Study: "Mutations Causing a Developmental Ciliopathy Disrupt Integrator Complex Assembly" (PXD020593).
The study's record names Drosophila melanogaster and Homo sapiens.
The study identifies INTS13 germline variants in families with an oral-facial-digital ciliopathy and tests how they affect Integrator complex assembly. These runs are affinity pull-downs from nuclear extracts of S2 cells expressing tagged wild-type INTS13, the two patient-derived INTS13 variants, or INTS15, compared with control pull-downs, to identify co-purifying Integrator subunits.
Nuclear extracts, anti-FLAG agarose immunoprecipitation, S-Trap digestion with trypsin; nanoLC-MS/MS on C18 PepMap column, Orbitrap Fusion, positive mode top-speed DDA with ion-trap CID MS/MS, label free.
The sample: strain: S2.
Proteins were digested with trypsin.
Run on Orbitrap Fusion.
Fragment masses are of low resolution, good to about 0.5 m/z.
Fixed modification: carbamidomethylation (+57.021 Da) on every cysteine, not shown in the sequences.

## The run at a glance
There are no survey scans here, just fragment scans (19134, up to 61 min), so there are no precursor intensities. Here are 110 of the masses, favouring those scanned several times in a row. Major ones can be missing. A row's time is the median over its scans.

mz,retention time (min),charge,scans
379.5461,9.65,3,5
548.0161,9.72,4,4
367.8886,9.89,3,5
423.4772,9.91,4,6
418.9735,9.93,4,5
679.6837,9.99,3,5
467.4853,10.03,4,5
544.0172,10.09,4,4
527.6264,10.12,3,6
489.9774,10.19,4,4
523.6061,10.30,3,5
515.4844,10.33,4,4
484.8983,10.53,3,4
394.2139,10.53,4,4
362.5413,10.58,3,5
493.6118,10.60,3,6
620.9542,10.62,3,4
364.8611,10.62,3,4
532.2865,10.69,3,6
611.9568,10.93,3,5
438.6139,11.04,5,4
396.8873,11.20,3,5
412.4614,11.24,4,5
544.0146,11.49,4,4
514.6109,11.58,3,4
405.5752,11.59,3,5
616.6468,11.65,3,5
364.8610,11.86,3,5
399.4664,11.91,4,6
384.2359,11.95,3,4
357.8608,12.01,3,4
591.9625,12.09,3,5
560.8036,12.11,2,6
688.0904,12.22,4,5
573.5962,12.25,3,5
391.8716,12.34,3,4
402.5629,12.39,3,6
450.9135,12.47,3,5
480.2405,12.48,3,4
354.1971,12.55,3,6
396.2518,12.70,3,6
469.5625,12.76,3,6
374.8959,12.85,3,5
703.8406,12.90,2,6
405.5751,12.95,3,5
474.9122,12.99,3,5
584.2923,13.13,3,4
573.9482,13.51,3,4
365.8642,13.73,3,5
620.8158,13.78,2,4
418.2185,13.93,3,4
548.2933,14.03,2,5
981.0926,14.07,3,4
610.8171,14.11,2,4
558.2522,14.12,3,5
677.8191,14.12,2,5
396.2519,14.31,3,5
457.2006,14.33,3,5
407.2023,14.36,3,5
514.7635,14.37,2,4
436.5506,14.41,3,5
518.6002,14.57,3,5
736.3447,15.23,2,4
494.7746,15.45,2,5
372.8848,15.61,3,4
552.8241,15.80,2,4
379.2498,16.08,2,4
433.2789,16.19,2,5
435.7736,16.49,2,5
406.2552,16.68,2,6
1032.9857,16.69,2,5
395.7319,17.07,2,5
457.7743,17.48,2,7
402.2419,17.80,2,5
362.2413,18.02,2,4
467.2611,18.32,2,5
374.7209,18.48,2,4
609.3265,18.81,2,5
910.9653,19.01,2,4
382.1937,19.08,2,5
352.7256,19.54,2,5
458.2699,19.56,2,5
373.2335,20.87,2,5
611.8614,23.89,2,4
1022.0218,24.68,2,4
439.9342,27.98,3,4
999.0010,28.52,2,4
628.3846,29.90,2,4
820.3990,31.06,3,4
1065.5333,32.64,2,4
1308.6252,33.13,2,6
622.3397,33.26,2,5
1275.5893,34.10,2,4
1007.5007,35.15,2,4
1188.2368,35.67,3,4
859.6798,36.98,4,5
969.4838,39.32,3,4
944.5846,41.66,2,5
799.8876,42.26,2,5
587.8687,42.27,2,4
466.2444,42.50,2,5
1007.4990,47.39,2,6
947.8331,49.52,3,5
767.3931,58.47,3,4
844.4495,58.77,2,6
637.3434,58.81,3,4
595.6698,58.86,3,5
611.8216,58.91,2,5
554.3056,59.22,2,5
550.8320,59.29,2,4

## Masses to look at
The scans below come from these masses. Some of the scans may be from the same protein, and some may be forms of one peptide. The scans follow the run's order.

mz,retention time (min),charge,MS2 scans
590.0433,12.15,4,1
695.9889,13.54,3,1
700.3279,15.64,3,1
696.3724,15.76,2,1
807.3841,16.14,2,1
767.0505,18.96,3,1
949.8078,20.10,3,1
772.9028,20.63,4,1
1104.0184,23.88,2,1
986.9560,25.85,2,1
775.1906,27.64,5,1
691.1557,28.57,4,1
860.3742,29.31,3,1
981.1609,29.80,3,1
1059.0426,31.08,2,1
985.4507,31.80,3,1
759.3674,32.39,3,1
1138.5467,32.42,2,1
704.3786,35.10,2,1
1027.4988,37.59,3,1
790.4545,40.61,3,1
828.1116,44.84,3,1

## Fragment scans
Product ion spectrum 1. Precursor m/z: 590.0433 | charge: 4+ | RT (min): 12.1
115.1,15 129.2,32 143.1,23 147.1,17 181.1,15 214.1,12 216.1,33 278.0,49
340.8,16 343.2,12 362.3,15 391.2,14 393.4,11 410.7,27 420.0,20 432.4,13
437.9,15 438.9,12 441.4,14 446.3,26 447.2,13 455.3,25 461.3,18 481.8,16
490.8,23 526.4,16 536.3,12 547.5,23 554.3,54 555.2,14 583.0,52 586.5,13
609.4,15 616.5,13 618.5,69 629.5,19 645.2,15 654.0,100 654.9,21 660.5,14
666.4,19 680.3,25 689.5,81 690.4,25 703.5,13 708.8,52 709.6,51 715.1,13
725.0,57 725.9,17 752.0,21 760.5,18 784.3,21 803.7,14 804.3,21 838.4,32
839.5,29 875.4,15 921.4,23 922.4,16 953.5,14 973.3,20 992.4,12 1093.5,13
Shortlist:
  SQQQHAASAAAAAATAHQQHLMK (firm, 99%)
Peak labels:
mz,ion
129.2,y1-H2O
147.1,y1
216.1,b2
278.0,y2
340.8,b6^2
391.2,y3
420.0,b8^2
455.3,b9^2 or b4-NH3
461.3,y7^2
490.8,b10^2
526.4,b11^2
547.5,y9^2
583.0,y10^2
609.4,b5 or y11-H2O^2
618.5,y11^2
654.0,y12^2
680.3,b6
689.5,y13^2
725.0,y14^2
760.5,y15^2
784.3,y6
838.4,b8
875.4,y18^2
921.4,y7
922.4,y7 13C
992.4,y8
1093.5,y9

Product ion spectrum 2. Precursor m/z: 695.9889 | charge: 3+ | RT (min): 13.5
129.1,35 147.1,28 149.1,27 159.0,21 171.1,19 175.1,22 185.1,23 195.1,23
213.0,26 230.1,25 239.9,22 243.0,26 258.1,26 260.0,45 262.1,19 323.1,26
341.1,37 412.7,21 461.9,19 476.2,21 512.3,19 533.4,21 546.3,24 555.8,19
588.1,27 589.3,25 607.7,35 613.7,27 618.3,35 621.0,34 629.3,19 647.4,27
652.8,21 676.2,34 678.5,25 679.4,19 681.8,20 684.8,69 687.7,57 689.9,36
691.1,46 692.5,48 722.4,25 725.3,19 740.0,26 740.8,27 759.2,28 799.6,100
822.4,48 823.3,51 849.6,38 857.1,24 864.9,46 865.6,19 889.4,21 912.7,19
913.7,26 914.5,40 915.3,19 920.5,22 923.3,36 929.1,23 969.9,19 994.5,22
Shortlist:
  MQETDTEQEATPHTIQAR (firm, 99%)
Peak labels:
mz,ion
175.1,y1
243.0,b2-NH3
260.0,b2
588.1,y5 or b5-NH3
689.9,prec-H2O^3
691.1,y12^2
725.3,y6
822.4,y7
849.6,y15^2
857.1,b15^2
923.3,y8
994.5,y9

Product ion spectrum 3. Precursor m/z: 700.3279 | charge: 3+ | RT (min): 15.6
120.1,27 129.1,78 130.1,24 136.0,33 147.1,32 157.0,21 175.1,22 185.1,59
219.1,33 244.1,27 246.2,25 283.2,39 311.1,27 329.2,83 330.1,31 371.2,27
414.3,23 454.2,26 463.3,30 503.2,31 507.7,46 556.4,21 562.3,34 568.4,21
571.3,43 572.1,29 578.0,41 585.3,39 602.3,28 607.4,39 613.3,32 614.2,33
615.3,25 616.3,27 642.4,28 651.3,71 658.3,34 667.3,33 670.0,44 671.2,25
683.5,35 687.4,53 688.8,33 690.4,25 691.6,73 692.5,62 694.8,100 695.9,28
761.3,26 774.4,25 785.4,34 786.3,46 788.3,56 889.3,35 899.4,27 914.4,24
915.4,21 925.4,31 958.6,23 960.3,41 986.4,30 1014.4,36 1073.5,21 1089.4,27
Shortlist:
  QGGGGGGGGVGVGGMPSGGGGGGVGNAK (good, 90%)
Peak labels:
mz,ion
129.1,y1-H2O
147.1,y1
371.2,y4-H2O or b11^2
414.3,b6
454.2,b7-NH3
585.3,b9
602.3,y7
642.4,y8-NH3
683.5,b19-H2O^2
786.3,y20^2
899.4,y12-H2O
986.4,y27^2
1014.4,y13

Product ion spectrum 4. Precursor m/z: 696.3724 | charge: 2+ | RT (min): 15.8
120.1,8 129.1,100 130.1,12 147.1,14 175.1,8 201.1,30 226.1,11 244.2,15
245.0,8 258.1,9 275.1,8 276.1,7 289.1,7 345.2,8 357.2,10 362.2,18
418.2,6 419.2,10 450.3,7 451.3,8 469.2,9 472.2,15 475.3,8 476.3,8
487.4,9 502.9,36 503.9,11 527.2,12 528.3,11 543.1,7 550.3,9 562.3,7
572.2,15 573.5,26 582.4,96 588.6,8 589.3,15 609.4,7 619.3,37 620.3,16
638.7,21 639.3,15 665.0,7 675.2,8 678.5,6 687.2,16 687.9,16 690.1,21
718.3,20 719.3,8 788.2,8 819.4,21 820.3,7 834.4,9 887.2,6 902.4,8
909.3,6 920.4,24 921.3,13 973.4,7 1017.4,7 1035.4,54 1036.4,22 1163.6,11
Shortlist:
  DIKDTTVGSLSQK (firm, 99%)
Peak labels:
mz,ion
129.1,y1-H2O
147.1,y1
201.1,a2
258.1,y2-NH3
275.1,y2
345.2,y3-NH3
357.2,b3
362.2,y3
472.2,b4
475.3,y4
562.3,y5
582.4,y11^2
619.3,y6
620.3,y6 13C
639.3,y12^2
687.2,prec-H2O^2
718.3,y7
719.3,y7 13C
819.4,y8
820.3,y8 13C
902.4,y9-H2O
920.4,y9
921.3,y9 13C
1017.4,y10-H2O
1035.4,y10
1036.4,y10 13C
1163.6,y11

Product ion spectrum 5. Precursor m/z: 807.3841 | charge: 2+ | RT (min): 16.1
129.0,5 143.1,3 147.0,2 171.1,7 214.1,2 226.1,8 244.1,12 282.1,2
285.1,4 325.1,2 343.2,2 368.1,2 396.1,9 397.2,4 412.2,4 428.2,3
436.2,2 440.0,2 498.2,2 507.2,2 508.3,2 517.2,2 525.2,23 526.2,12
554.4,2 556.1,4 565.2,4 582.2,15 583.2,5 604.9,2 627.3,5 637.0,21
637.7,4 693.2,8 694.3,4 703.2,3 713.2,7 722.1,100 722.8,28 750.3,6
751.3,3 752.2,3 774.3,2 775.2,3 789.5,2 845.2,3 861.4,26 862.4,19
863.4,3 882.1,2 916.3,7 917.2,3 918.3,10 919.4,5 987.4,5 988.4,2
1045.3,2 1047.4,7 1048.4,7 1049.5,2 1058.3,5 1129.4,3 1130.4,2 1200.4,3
Shortlist:
  EAAAAAAAAAAAADNNNR (good, 90%)
Peak labels:
mz,ion
244.1,a3
325.1,b4-H2O
343.2,b4
396.1,b5-H2O
517.2,y4
556.1,b7
565.2,y12^2
627.3,b8
703.2,y6
774.3,y7
845.2,y8
916.3,y9
917.2,y9 13C
987.4,y10
988.4,y10 13C
1058.3,y11
1129.4,y12
1130.4,y12 13C
1200.4,y13

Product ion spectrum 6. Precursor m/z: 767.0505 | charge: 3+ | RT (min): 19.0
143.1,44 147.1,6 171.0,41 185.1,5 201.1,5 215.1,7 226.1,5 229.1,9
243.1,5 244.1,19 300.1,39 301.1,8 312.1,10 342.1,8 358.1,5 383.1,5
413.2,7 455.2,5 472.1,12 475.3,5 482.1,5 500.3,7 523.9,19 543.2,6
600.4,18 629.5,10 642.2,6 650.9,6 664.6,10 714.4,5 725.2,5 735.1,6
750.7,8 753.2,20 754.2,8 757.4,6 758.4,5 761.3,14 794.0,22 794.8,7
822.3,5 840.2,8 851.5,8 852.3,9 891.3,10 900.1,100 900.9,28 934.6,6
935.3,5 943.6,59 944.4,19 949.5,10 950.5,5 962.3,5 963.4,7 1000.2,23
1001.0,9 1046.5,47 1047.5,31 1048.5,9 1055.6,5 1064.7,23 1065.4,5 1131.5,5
Shortlist: none found

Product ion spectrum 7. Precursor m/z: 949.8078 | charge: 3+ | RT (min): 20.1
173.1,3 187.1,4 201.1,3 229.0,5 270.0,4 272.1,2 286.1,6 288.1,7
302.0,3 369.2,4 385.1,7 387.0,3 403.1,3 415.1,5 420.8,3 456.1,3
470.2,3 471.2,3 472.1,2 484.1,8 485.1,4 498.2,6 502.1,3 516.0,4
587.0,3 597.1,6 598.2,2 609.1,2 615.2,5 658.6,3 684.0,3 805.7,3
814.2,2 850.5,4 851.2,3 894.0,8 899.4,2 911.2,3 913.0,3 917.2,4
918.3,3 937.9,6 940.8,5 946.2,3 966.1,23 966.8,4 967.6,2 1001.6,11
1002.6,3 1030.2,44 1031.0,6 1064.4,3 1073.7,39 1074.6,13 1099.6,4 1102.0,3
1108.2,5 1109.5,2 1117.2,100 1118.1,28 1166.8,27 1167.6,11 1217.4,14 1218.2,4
Shortlist:
  LDGETVSSGAGSSGGGVLSSSGSAPTTLRPR (firm, 99%)
Peak labels:
mz,ion
201.1,a2
229.0,b2
272.1,y2
286.1,b3
415.1,b4
498.2,b5-H2O
516.0,b5
615.2,b6
850.5,y18^2
894.0,y19^2
899.4,b10-H2O
917.2,b10
918.3,b10 13C
966.1,y21^2
1001.6,y22^2
1030.2,y23^2
1073.7,y24^2
1117.2,y25^2
1166.8,y26^2
1217.4,y27^2

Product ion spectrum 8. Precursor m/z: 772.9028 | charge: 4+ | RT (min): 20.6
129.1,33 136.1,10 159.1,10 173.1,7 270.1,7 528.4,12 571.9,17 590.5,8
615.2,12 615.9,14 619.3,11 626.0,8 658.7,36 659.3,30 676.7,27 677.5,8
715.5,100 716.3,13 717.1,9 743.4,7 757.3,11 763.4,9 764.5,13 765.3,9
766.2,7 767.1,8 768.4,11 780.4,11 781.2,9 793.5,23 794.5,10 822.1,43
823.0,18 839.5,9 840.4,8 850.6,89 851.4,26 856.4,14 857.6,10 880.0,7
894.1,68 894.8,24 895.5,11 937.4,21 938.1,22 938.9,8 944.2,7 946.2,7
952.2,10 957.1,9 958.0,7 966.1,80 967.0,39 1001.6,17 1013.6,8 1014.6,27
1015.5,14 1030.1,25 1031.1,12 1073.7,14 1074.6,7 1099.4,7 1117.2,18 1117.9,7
Compared with scan 7, the neutral mass is about 241.18 Da heavier. Shared peaks include scan 7's y18^2, y19^2, y21^2, y22^2, y23^2, y24^2 and y25^2. Shifted by that mass: that scan's b5 to 757.3 (b7 here), b6 to 856.4 (b8 here).
Shortlist:
  LKLDGETVSSGAGSSGGGVLSSSGSAPTTLRPR (firm, 98%)
Peak labels:
mz,ion
528.4,y10^2
571.9,y11^2
659.3,y13^2
743.4,y6
757.3,b7
793.5,y16^2
822.1,y17^2
839.5,b8-NH3
850.6,y18^2
856.4,b8
857.6,b8 13C
894.1,y19^2
937.4,y20^2
957.1,y21-H2O^2
966.1,y21^2
1001.6,y22^2
1013.6,b10-NH3
1030.1,y23^2
1073.7,y24^2
1117.2,y25^2

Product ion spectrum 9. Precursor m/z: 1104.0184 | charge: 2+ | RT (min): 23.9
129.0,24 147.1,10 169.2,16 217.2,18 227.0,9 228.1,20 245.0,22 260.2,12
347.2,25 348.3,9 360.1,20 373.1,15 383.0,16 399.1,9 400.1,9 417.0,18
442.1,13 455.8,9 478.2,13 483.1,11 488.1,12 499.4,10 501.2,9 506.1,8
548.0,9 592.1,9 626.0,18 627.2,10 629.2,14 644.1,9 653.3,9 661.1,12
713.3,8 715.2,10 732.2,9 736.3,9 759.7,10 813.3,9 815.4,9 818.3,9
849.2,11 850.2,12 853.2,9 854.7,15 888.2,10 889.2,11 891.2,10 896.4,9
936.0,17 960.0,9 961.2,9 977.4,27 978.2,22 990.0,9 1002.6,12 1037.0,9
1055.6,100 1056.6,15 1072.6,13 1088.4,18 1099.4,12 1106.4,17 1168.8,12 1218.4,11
Shortlist:
  LMDEGDVQTLQQQENMSIK (firm, 99%)
Peak labels:
mz,ion
129.0,y1-H2O
147.1,y1
227.0,b2-H2O
245.0,b2
260.2,y2
347.2,y3
360.1,b3
478.2,y4
592.1,y5
661.1,b6
732.2,a7
849.2,y7
888.2,b8
977.4,y8
1088.4,y9-NH3
1218.4,y10

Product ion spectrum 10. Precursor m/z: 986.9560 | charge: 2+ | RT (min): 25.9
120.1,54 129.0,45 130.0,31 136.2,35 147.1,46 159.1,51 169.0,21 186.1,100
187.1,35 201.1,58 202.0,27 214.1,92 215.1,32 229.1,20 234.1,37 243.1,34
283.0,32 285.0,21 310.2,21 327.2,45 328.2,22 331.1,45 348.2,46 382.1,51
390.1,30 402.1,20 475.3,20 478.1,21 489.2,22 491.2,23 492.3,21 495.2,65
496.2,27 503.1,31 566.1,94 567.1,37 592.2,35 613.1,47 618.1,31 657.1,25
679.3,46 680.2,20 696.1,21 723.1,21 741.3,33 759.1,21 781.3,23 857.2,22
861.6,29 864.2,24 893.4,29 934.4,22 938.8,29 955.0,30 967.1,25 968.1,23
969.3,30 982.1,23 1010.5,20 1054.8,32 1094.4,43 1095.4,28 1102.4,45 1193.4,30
Shortlist:
  NVLNCDYSNDVIAFNSK (firm, 99%)
Peak labels:
mz,ion
120.1,immonium F
129.0,y1-H2O
136.2,immonium Y
147.1,y1
186.1,a2
214.1,b2
234.1,y2
310.2,b3-NH3
327.2,b3
348.2,y3
478.1,y4-NH3
495.2,y4
496.2,y4 13C
566.1,y5
567.1,y5 13C
679.3,y6
680.2,y6 13C
893.4,y8
1094.4,y10
1095.4,y10 13C

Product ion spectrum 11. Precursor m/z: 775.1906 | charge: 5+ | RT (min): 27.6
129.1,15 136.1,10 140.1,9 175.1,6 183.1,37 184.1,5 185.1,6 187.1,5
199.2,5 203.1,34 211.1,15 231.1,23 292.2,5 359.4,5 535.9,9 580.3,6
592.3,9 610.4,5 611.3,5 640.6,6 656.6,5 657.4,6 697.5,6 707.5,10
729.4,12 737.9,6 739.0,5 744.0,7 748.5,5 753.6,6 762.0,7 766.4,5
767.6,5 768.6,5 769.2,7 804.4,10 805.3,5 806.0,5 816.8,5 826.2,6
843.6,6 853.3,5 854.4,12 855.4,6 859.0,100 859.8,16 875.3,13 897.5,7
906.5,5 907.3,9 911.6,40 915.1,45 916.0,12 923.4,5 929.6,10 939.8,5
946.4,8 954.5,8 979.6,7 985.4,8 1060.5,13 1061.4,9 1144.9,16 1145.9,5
Shortlist:
  TEPLPDEHHQLVNIEYKPTVTQLENAASHYLER (firm, 99%)
Peak labels:
mz,ion
136.1,immonium Y
175.1,y1
203.1,a2
231.1,b2
359.4,y5^2
580.3,y4
707.5,y18^3
766.4,y13^2
804.4,y6
805.3,y6 13C
859.0,y22^3
875.3,y7
915.1,y16^2
946.4,y8
1060.5,y9
1061.4,y9 13C
1144.9,y29^3

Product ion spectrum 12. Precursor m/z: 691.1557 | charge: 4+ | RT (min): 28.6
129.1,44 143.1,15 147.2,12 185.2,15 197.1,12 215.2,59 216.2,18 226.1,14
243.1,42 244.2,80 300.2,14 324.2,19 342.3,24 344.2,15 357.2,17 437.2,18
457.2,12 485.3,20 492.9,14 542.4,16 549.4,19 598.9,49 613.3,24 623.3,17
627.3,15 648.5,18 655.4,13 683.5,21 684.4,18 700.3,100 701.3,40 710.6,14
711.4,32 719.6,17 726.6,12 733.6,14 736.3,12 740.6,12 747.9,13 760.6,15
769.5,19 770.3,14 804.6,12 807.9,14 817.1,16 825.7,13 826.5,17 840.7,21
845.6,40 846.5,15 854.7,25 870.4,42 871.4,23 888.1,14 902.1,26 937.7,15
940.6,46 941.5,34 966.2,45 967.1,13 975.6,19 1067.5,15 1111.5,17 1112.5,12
Shortlist:
  ELVIEGIKPPPQHVLGLAGLSQQLPK (firm, 99%)
Peak labels:
mz,ion
129.1,y1-H2O
147.2,y1
215.2,a2
226.1,y2-H2O
243.1,b2
244.2,y2
324.2,b3-H2O
342.3,b3
357.2,y3
437.2,b4-H2O
485.3,y4
613.3,y5
623.3,b6-H2O
700.3,y6
701.3,y6 13C
760.6,b14-H2O^2
769.5,b14^2
817.1,b15-H2O^2
826.5,b15^2
845.6,b16-H2O^2
854.7,b16^2
870.4,y8
871.4,y8 13C
902.1,b17-H2O^2
937.7,b18-H2O^2
940.6,y18^2
941.5,y9
966.2,b19-H2O^2
1111.5,y11
1112.5,y11 13C

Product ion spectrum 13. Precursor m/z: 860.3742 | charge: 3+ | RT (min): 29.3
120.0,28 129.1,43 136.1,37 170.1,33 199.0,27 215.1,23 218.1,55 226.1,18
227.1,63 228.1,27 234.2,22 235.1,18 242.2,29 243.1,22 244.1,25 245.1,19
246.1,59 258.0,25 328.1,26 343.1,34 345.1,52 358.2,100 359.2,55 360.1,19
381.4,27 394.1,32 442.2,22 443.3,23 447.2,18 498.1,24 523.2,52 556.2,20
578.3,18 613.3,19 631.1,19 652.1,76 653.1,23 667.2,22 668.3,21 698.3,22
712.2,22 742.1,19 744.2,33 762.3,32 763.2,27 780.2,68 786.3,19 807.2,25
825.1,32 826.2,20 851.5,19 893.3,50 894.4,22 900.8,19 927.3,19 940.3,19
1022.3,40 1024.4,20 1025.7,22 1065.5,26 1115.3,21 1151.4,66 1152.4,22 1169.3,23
Shortlist:
  NMVGPEDVDETLQEEIQEECSK (good, 90%)
Peak labels:
mz,ion
129.1,y1-H2O
218.1,a2
234.2,y2
246.1,b2
328.1,b3-NH3
345.1,b3
394.1,y3
447.2,y7^2
523.2,y4
652.1,y5
653.1,y5 13C
762.3,y6-H2O
780.2,y6
893.3,y7
894.4,y7 13C
940.3,b9-NH3
1022.3,y8
1151.4,y9
1152.4,y9 13C

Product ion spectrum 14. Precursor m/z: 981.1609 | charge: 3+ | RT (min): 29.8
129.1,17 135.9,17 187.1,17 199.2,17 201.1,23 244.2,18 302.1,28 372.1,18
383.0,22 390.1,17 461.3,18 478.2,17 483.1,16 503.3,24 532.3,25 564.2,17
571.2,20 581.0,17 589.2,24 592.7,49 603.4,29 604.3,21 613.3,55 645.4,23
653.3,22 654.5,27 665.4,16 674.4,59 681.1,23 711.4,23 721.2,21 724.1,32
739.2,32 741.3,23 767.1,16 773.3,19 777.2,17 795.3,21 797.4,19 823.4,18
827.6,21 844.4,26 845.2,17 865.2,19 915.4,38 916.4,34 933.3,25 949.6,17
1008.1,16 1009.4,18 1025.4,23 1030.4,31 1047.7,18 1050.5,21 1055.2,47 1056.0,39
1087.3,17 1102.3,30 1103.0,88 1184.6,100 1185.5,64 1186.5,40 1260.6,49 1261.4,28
Shortlist:
  SITPPNALACPTTNSTMPTAAAVAAAAATAK (firm, 99%)
Peak labels:
mz,ion
129.1,y1-H2O
201.1,b2
372.1,y4-H2O
390.1,y4
461.3,y5
478.2,b5-H2O
532.3,y6
592.7,y14^2
603.4,y7
653.3,a7
674.4,y8
773.3,y9
844.4,y10
845.2,y10 13C
865.2,b9
915.4,y11
1025.4,b10
1087.3,y13
1184.6,y14
1185.5,y14 13C

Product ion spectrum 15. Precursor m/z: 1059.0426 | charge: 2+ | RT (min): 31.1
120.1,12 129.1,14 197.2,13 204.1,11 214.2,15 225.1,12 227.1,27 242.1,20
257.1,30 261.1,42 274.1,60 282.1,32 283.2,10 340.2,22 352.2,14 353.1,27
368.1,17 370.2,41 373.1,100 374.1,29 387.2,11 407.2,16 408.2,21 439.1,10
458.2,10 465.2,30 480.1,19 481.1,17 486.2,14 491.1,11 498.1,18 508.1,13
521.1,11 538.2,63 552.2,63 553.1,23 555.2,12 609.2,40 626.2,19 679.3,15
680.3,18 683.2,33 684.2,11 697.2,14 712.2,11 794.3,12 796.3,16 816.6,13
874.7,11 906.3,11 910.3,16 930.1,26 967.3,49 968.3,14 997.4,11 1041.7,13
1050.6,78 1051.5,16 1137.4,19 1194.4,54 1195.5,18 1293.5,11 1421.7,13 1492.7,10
Shortlist:
  LCVIPEIPTNNMNLTPYK (good, 90%)
Peak labels:
mz,ion
129.1,y1-H2O
274.1,b2
373.1,b3
374.1,b3 13C
407.2,y3
458.2,a4
486.2,b4
491.1,y4-NH3
508.1,y4
555.2,a5
712.2,b6
816.6,y14^2
1137.4,b10

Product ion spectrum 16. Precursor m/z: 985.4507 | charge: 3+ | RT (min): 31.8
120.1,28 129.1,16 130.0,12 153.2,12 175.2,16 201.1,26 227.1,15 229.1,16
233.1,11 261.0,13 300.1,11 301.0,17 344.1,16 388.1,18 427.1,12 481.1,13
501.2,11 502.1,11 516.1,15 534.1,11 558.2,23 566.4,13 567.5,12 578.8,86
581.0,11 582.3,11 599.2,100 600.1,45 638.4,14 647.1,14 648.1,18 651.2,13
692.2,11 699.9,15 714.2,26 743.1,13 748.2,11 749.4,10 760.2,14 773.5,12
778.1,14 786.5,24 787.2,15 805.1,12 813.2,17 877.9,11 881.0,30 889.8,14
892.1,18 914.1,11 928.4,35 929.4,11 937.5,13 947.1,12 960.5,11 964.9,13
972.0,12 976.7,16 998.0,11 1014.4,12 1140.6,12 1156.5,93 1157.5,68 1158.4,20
Shortlist:
  METTASALSFMQSQGDIPMDVDPQQAR (good, 90%)
Peak labels:
mz,ion
261.0,b2
300.1,y5^2
502.1,y4
516.1,b5-H2O
534.1,b5
578.8,y10^2
599.2,y5
600.1,y5 13C
692.2,b7
714.2,y6
748.2,b14-H2O^2
813.2,y7
928.4,y8
929.4,y8 13C
1014.4,b19^2
1156.5,y10
1157.5,y10 13C

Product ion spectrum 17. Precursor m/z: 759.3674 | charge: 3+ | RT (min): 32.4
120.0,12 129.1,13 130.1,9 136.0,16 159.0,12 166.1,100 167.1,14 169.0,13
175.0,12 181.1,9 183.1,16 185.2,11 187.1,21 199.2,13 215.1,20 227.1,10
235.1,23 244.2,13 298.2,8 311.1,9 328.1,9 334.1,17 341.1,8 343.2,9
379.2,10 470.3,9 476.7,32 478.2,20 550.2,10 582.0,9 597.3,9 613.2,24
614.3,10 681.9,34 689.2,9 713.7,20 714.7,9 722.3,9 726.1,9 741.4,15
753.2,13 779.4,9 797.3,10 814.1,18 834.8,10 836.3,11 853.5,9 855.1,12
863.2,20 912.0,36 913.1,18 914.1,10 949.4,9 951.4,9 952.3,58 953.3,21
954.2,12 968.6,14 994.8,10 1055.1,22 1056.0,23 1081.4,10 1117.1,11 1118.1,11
Shortlist:
  TLIQELVNANVEPEEFCDR (firm, 99%)
Peak labels:
mz,ion
120.0,immonium F
175.0,y1
187.1,a2
215.1,b2
328.1,b3
476.7,y7^2
597.3,y4
726.1,y5
779.4,b7-H2O
797.3,b7
855.1,y6
952.3,y7
953.3,y7 13C
1081.4,y8

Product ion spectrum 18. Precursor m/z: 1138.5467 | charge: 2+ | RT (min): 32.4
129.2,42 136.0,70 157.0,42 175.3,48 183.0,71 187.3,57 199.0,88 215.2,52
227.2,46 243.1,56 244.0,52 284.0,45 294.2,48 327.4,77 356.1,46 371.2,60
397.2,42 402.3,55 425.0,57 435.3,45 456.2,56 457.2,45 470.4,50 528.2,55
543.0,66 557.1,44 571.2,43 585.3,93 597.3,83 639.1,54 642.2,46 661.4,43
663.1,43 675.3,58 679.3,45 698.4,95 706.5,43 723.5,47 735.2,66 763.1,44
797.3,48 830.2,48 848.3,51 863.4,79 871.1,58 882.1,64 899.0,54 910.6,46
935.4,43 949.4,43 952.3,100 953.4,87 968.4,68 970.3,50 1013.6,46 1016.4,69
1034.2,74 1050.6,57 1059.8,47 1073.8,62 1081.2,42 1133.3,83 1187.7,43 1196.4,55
The same neutral mass as scan 17, in a different charge state and at about the same time. Shared peaks include that scan's b2, b7, y4, y7 and y8.
Shortlist:
  TLIQELVNANVEPEEFCDR (firm, 99%)
Peak labels:
mz,ion
157.0,y1-H2O
215.2,b2
456.2,b4
585.3,b5
597.3,y4
698.4,b6
797.3,b7
952.3,y7
1081.2,y8

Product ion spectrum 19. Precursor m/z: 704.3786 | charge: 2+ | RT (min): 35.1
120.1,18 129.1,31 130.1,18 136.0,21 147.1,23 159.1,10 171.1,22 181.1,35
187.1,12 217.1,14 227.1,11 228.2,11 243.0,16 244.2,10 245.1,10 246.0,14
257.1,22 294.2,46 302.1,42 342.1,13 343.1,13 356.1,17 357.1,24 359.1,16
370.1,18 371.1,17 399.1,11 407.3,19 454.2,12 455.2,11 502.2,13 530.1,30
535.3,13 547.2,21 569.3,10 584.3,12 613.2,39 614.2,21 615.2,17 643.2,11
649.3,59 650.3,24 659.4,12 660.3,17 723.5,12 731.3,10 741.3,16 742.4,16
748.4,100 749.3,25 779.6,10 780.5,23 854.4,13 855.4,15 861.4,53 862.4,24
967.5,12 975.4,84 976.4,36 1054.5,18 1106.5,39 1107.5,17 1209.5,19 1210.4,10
Shortlist:
  LGMMNLVNQLFK (firm, 99%)
Peak labels:
mz,ion
120.1,immonium F
129.1,y1-H2O
147.1,y1
171.1,b2
294.2,y2
302.1,b3
407.3,y3
530.1,b5-NH3
535.3,y4
547.2,b5
643.2,b6-NH3
649.3,y5
650.3,y5 13C
660.3,b6
741.3,b7-H2O
742.4,b7-NH3
748.4,y6
749.3,y6 13C
855.4,b8-H2O
861.4,y7
862.4,y7 13C
975.4,y8
976.4,y8 13C
1106.5,y9
1107.5,y9 13C

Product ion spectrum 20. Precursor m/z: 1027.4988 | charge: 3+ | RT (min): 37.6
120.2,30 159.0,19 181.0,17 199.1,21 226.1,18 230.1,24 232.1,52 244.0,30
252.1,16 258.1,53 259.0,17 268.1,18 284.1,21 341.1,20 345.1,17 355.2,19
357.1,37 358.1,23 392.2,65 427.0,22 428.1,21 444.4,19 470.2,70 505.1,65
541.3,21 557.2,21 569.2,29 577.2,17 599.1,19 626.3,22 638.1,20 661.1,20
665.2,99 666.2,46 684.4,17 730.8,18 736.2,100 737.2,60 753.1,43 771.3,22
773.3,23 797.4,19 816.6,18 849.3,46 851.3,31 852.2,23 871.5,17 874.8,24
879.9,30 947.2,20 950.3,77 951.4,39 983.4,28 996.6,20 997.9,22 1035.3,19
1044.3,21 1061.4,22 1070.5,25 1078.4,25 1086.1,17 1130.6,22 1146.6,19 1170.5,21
Shortlist:
  WAVLVDSVLSPTAASEFDNQTLACLCGR (firm, 98%)
Peak labels:
mz,ion
120.2,immonium F
159.0,immonium W
230.1,a2
232.1,y2
258.1,b2
357.1,b3
392.2,y3
470.2,b4
505.1,y4
541.3,a5
569.2,b5
665.2,y5
666.2,y5 13C
684.4,b6
736.2,y6
737.2,y6 13C
771.3,b7
849.3,y7
871.5,y15^2
950.3,y8
951.4,y8 13C
983.4,b9
1061.4,y9-NH3
1070.5,b10
1078.4,y9
1146.6,y21-H2O^2

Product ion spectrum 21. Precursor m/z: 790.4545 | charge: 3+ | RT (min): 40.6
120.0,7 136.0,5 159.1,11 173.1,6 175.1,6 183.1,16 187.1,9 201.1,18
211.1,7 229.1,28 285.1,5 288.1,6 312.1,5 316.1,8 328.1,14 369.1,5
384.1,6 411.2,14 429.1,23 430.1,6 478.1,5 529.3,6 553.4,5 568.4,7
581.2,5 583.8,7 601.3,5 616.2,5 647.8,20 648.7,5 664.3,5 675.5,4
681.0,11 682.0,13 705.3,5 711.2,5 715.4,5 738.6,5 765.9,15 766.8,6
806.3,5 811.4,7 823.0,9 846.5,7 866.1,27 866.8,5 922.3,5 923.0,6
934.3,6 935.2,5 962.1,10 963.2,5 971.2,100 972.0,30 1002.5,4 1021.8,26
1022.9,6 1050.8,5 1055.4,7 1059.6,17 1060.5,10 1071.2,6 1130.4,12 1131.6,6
Shortlist: none found

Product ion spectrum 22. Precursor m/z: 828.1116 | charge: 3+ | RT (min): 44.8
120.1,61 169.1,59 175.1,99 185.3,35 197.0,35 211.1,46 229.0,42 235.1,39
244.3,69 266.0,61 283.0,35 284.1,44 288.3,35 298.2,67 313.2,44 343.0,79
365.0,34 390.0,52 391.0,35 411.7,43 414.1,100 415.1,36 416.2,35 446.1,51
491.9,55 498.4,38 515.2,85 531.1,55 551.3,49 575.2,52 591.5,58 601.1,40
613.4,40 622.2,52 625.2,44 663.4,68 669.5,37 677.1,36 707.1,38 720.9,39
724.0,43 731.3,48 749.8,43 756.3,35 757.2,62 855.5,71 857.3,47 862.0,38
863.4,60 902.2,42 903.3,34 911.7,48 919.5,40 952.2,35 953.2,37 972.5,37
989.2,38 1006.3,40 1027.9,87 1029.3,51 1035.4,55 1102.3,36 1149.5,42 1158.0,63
Shortlist: unknown

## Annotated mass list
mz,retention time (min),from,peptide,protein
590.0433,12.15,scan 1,SQQQHAASAAAAAATAHQQHLMK,"Uncharacterized protein, isoform I (M9PGK3)"
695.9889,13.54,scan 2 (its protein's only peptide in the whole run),MQETDTEQEATPHTIQAR,Nle (rests on one peptide)
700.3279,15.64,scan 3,QGGGGGGGGVGVGGMPSGGGGGGVGNAK,dco
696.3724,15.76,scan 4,DIKDTTVGSLSQK,Rpn8
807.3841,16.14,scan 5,EAAAAAAAAAAAADNNNR,Cph
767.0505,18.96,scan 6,no label,-
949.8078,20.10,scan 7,LDGETVSSGAGSSGGGVLSSSGSAPTTLRPR,Taf4
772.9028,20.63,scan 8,LKLDGETVSSGAGSSGGGVLSSSGSAPTTLRPR,Taf4
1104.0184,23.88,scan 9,LMDEGDVQTLQQQENMSIK,hfp
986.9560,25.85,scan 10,NVLNCDYSNDVIAFNSK,LD24381p1 (N0A2N3)
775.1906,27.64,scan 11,TEPLPDEHHQLVNIEYKPTVTQLENAASHYLER,LD40415p (Q9VMM4)
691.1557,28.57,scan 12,ELVIEGIKPPPQHVLGLAGLSQQLPK,Taf4
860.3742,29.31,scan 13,NMVGPEDVDETLQEEIQEECSK,hfp
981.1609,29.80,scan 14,SITPPNALACPTTNSTMPTAAAVAAAAATAK,hfp
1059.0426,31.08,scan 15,LCVIPEIPTNNMNLTPYK,"Uncharacterized protein, isoform I (M9PGK3)"
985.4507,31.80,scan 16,METTASALSFMQSQGDIPMDVDPQQAR,Stip1
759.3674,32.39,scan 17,TLIQELVNANVEPEEFCDR,Taf4
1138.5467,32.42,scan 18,TLIQELVNANVEPEEFCDR,Taf4
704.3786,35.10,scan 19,LGMMNLVNQLFK,PCID2
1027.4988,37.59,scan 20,WAVLVDSVLSPTAASEFDNQTLACLCGR,Rcd5
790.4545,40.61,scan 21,no label,-
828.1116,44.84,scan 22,no label,-

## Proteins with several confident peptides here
- Scans 1 and 15: 2 peptides of Uncharacterized protein, isoform I (Dmel\CG43736, M9PGK3). These scans cover residues 434-456 and 1240-1257 of its 1367 residues.
- Scans 7, 8, 12, 17 and 18: 4 peptides of Transcription initiation factor TFIID subunit 4 (Taf4, P47825). These scans cover residues 321-339, 371-396 and 858-890 of its 921 residues.
- Scans 9, 13 and 14: 3 peptides of Poly(U)-binding-splicing factor hfp (hfp, Q8T6B9). These scans cover residues 303-333, 500-518 and 543-564 of its 637 residues.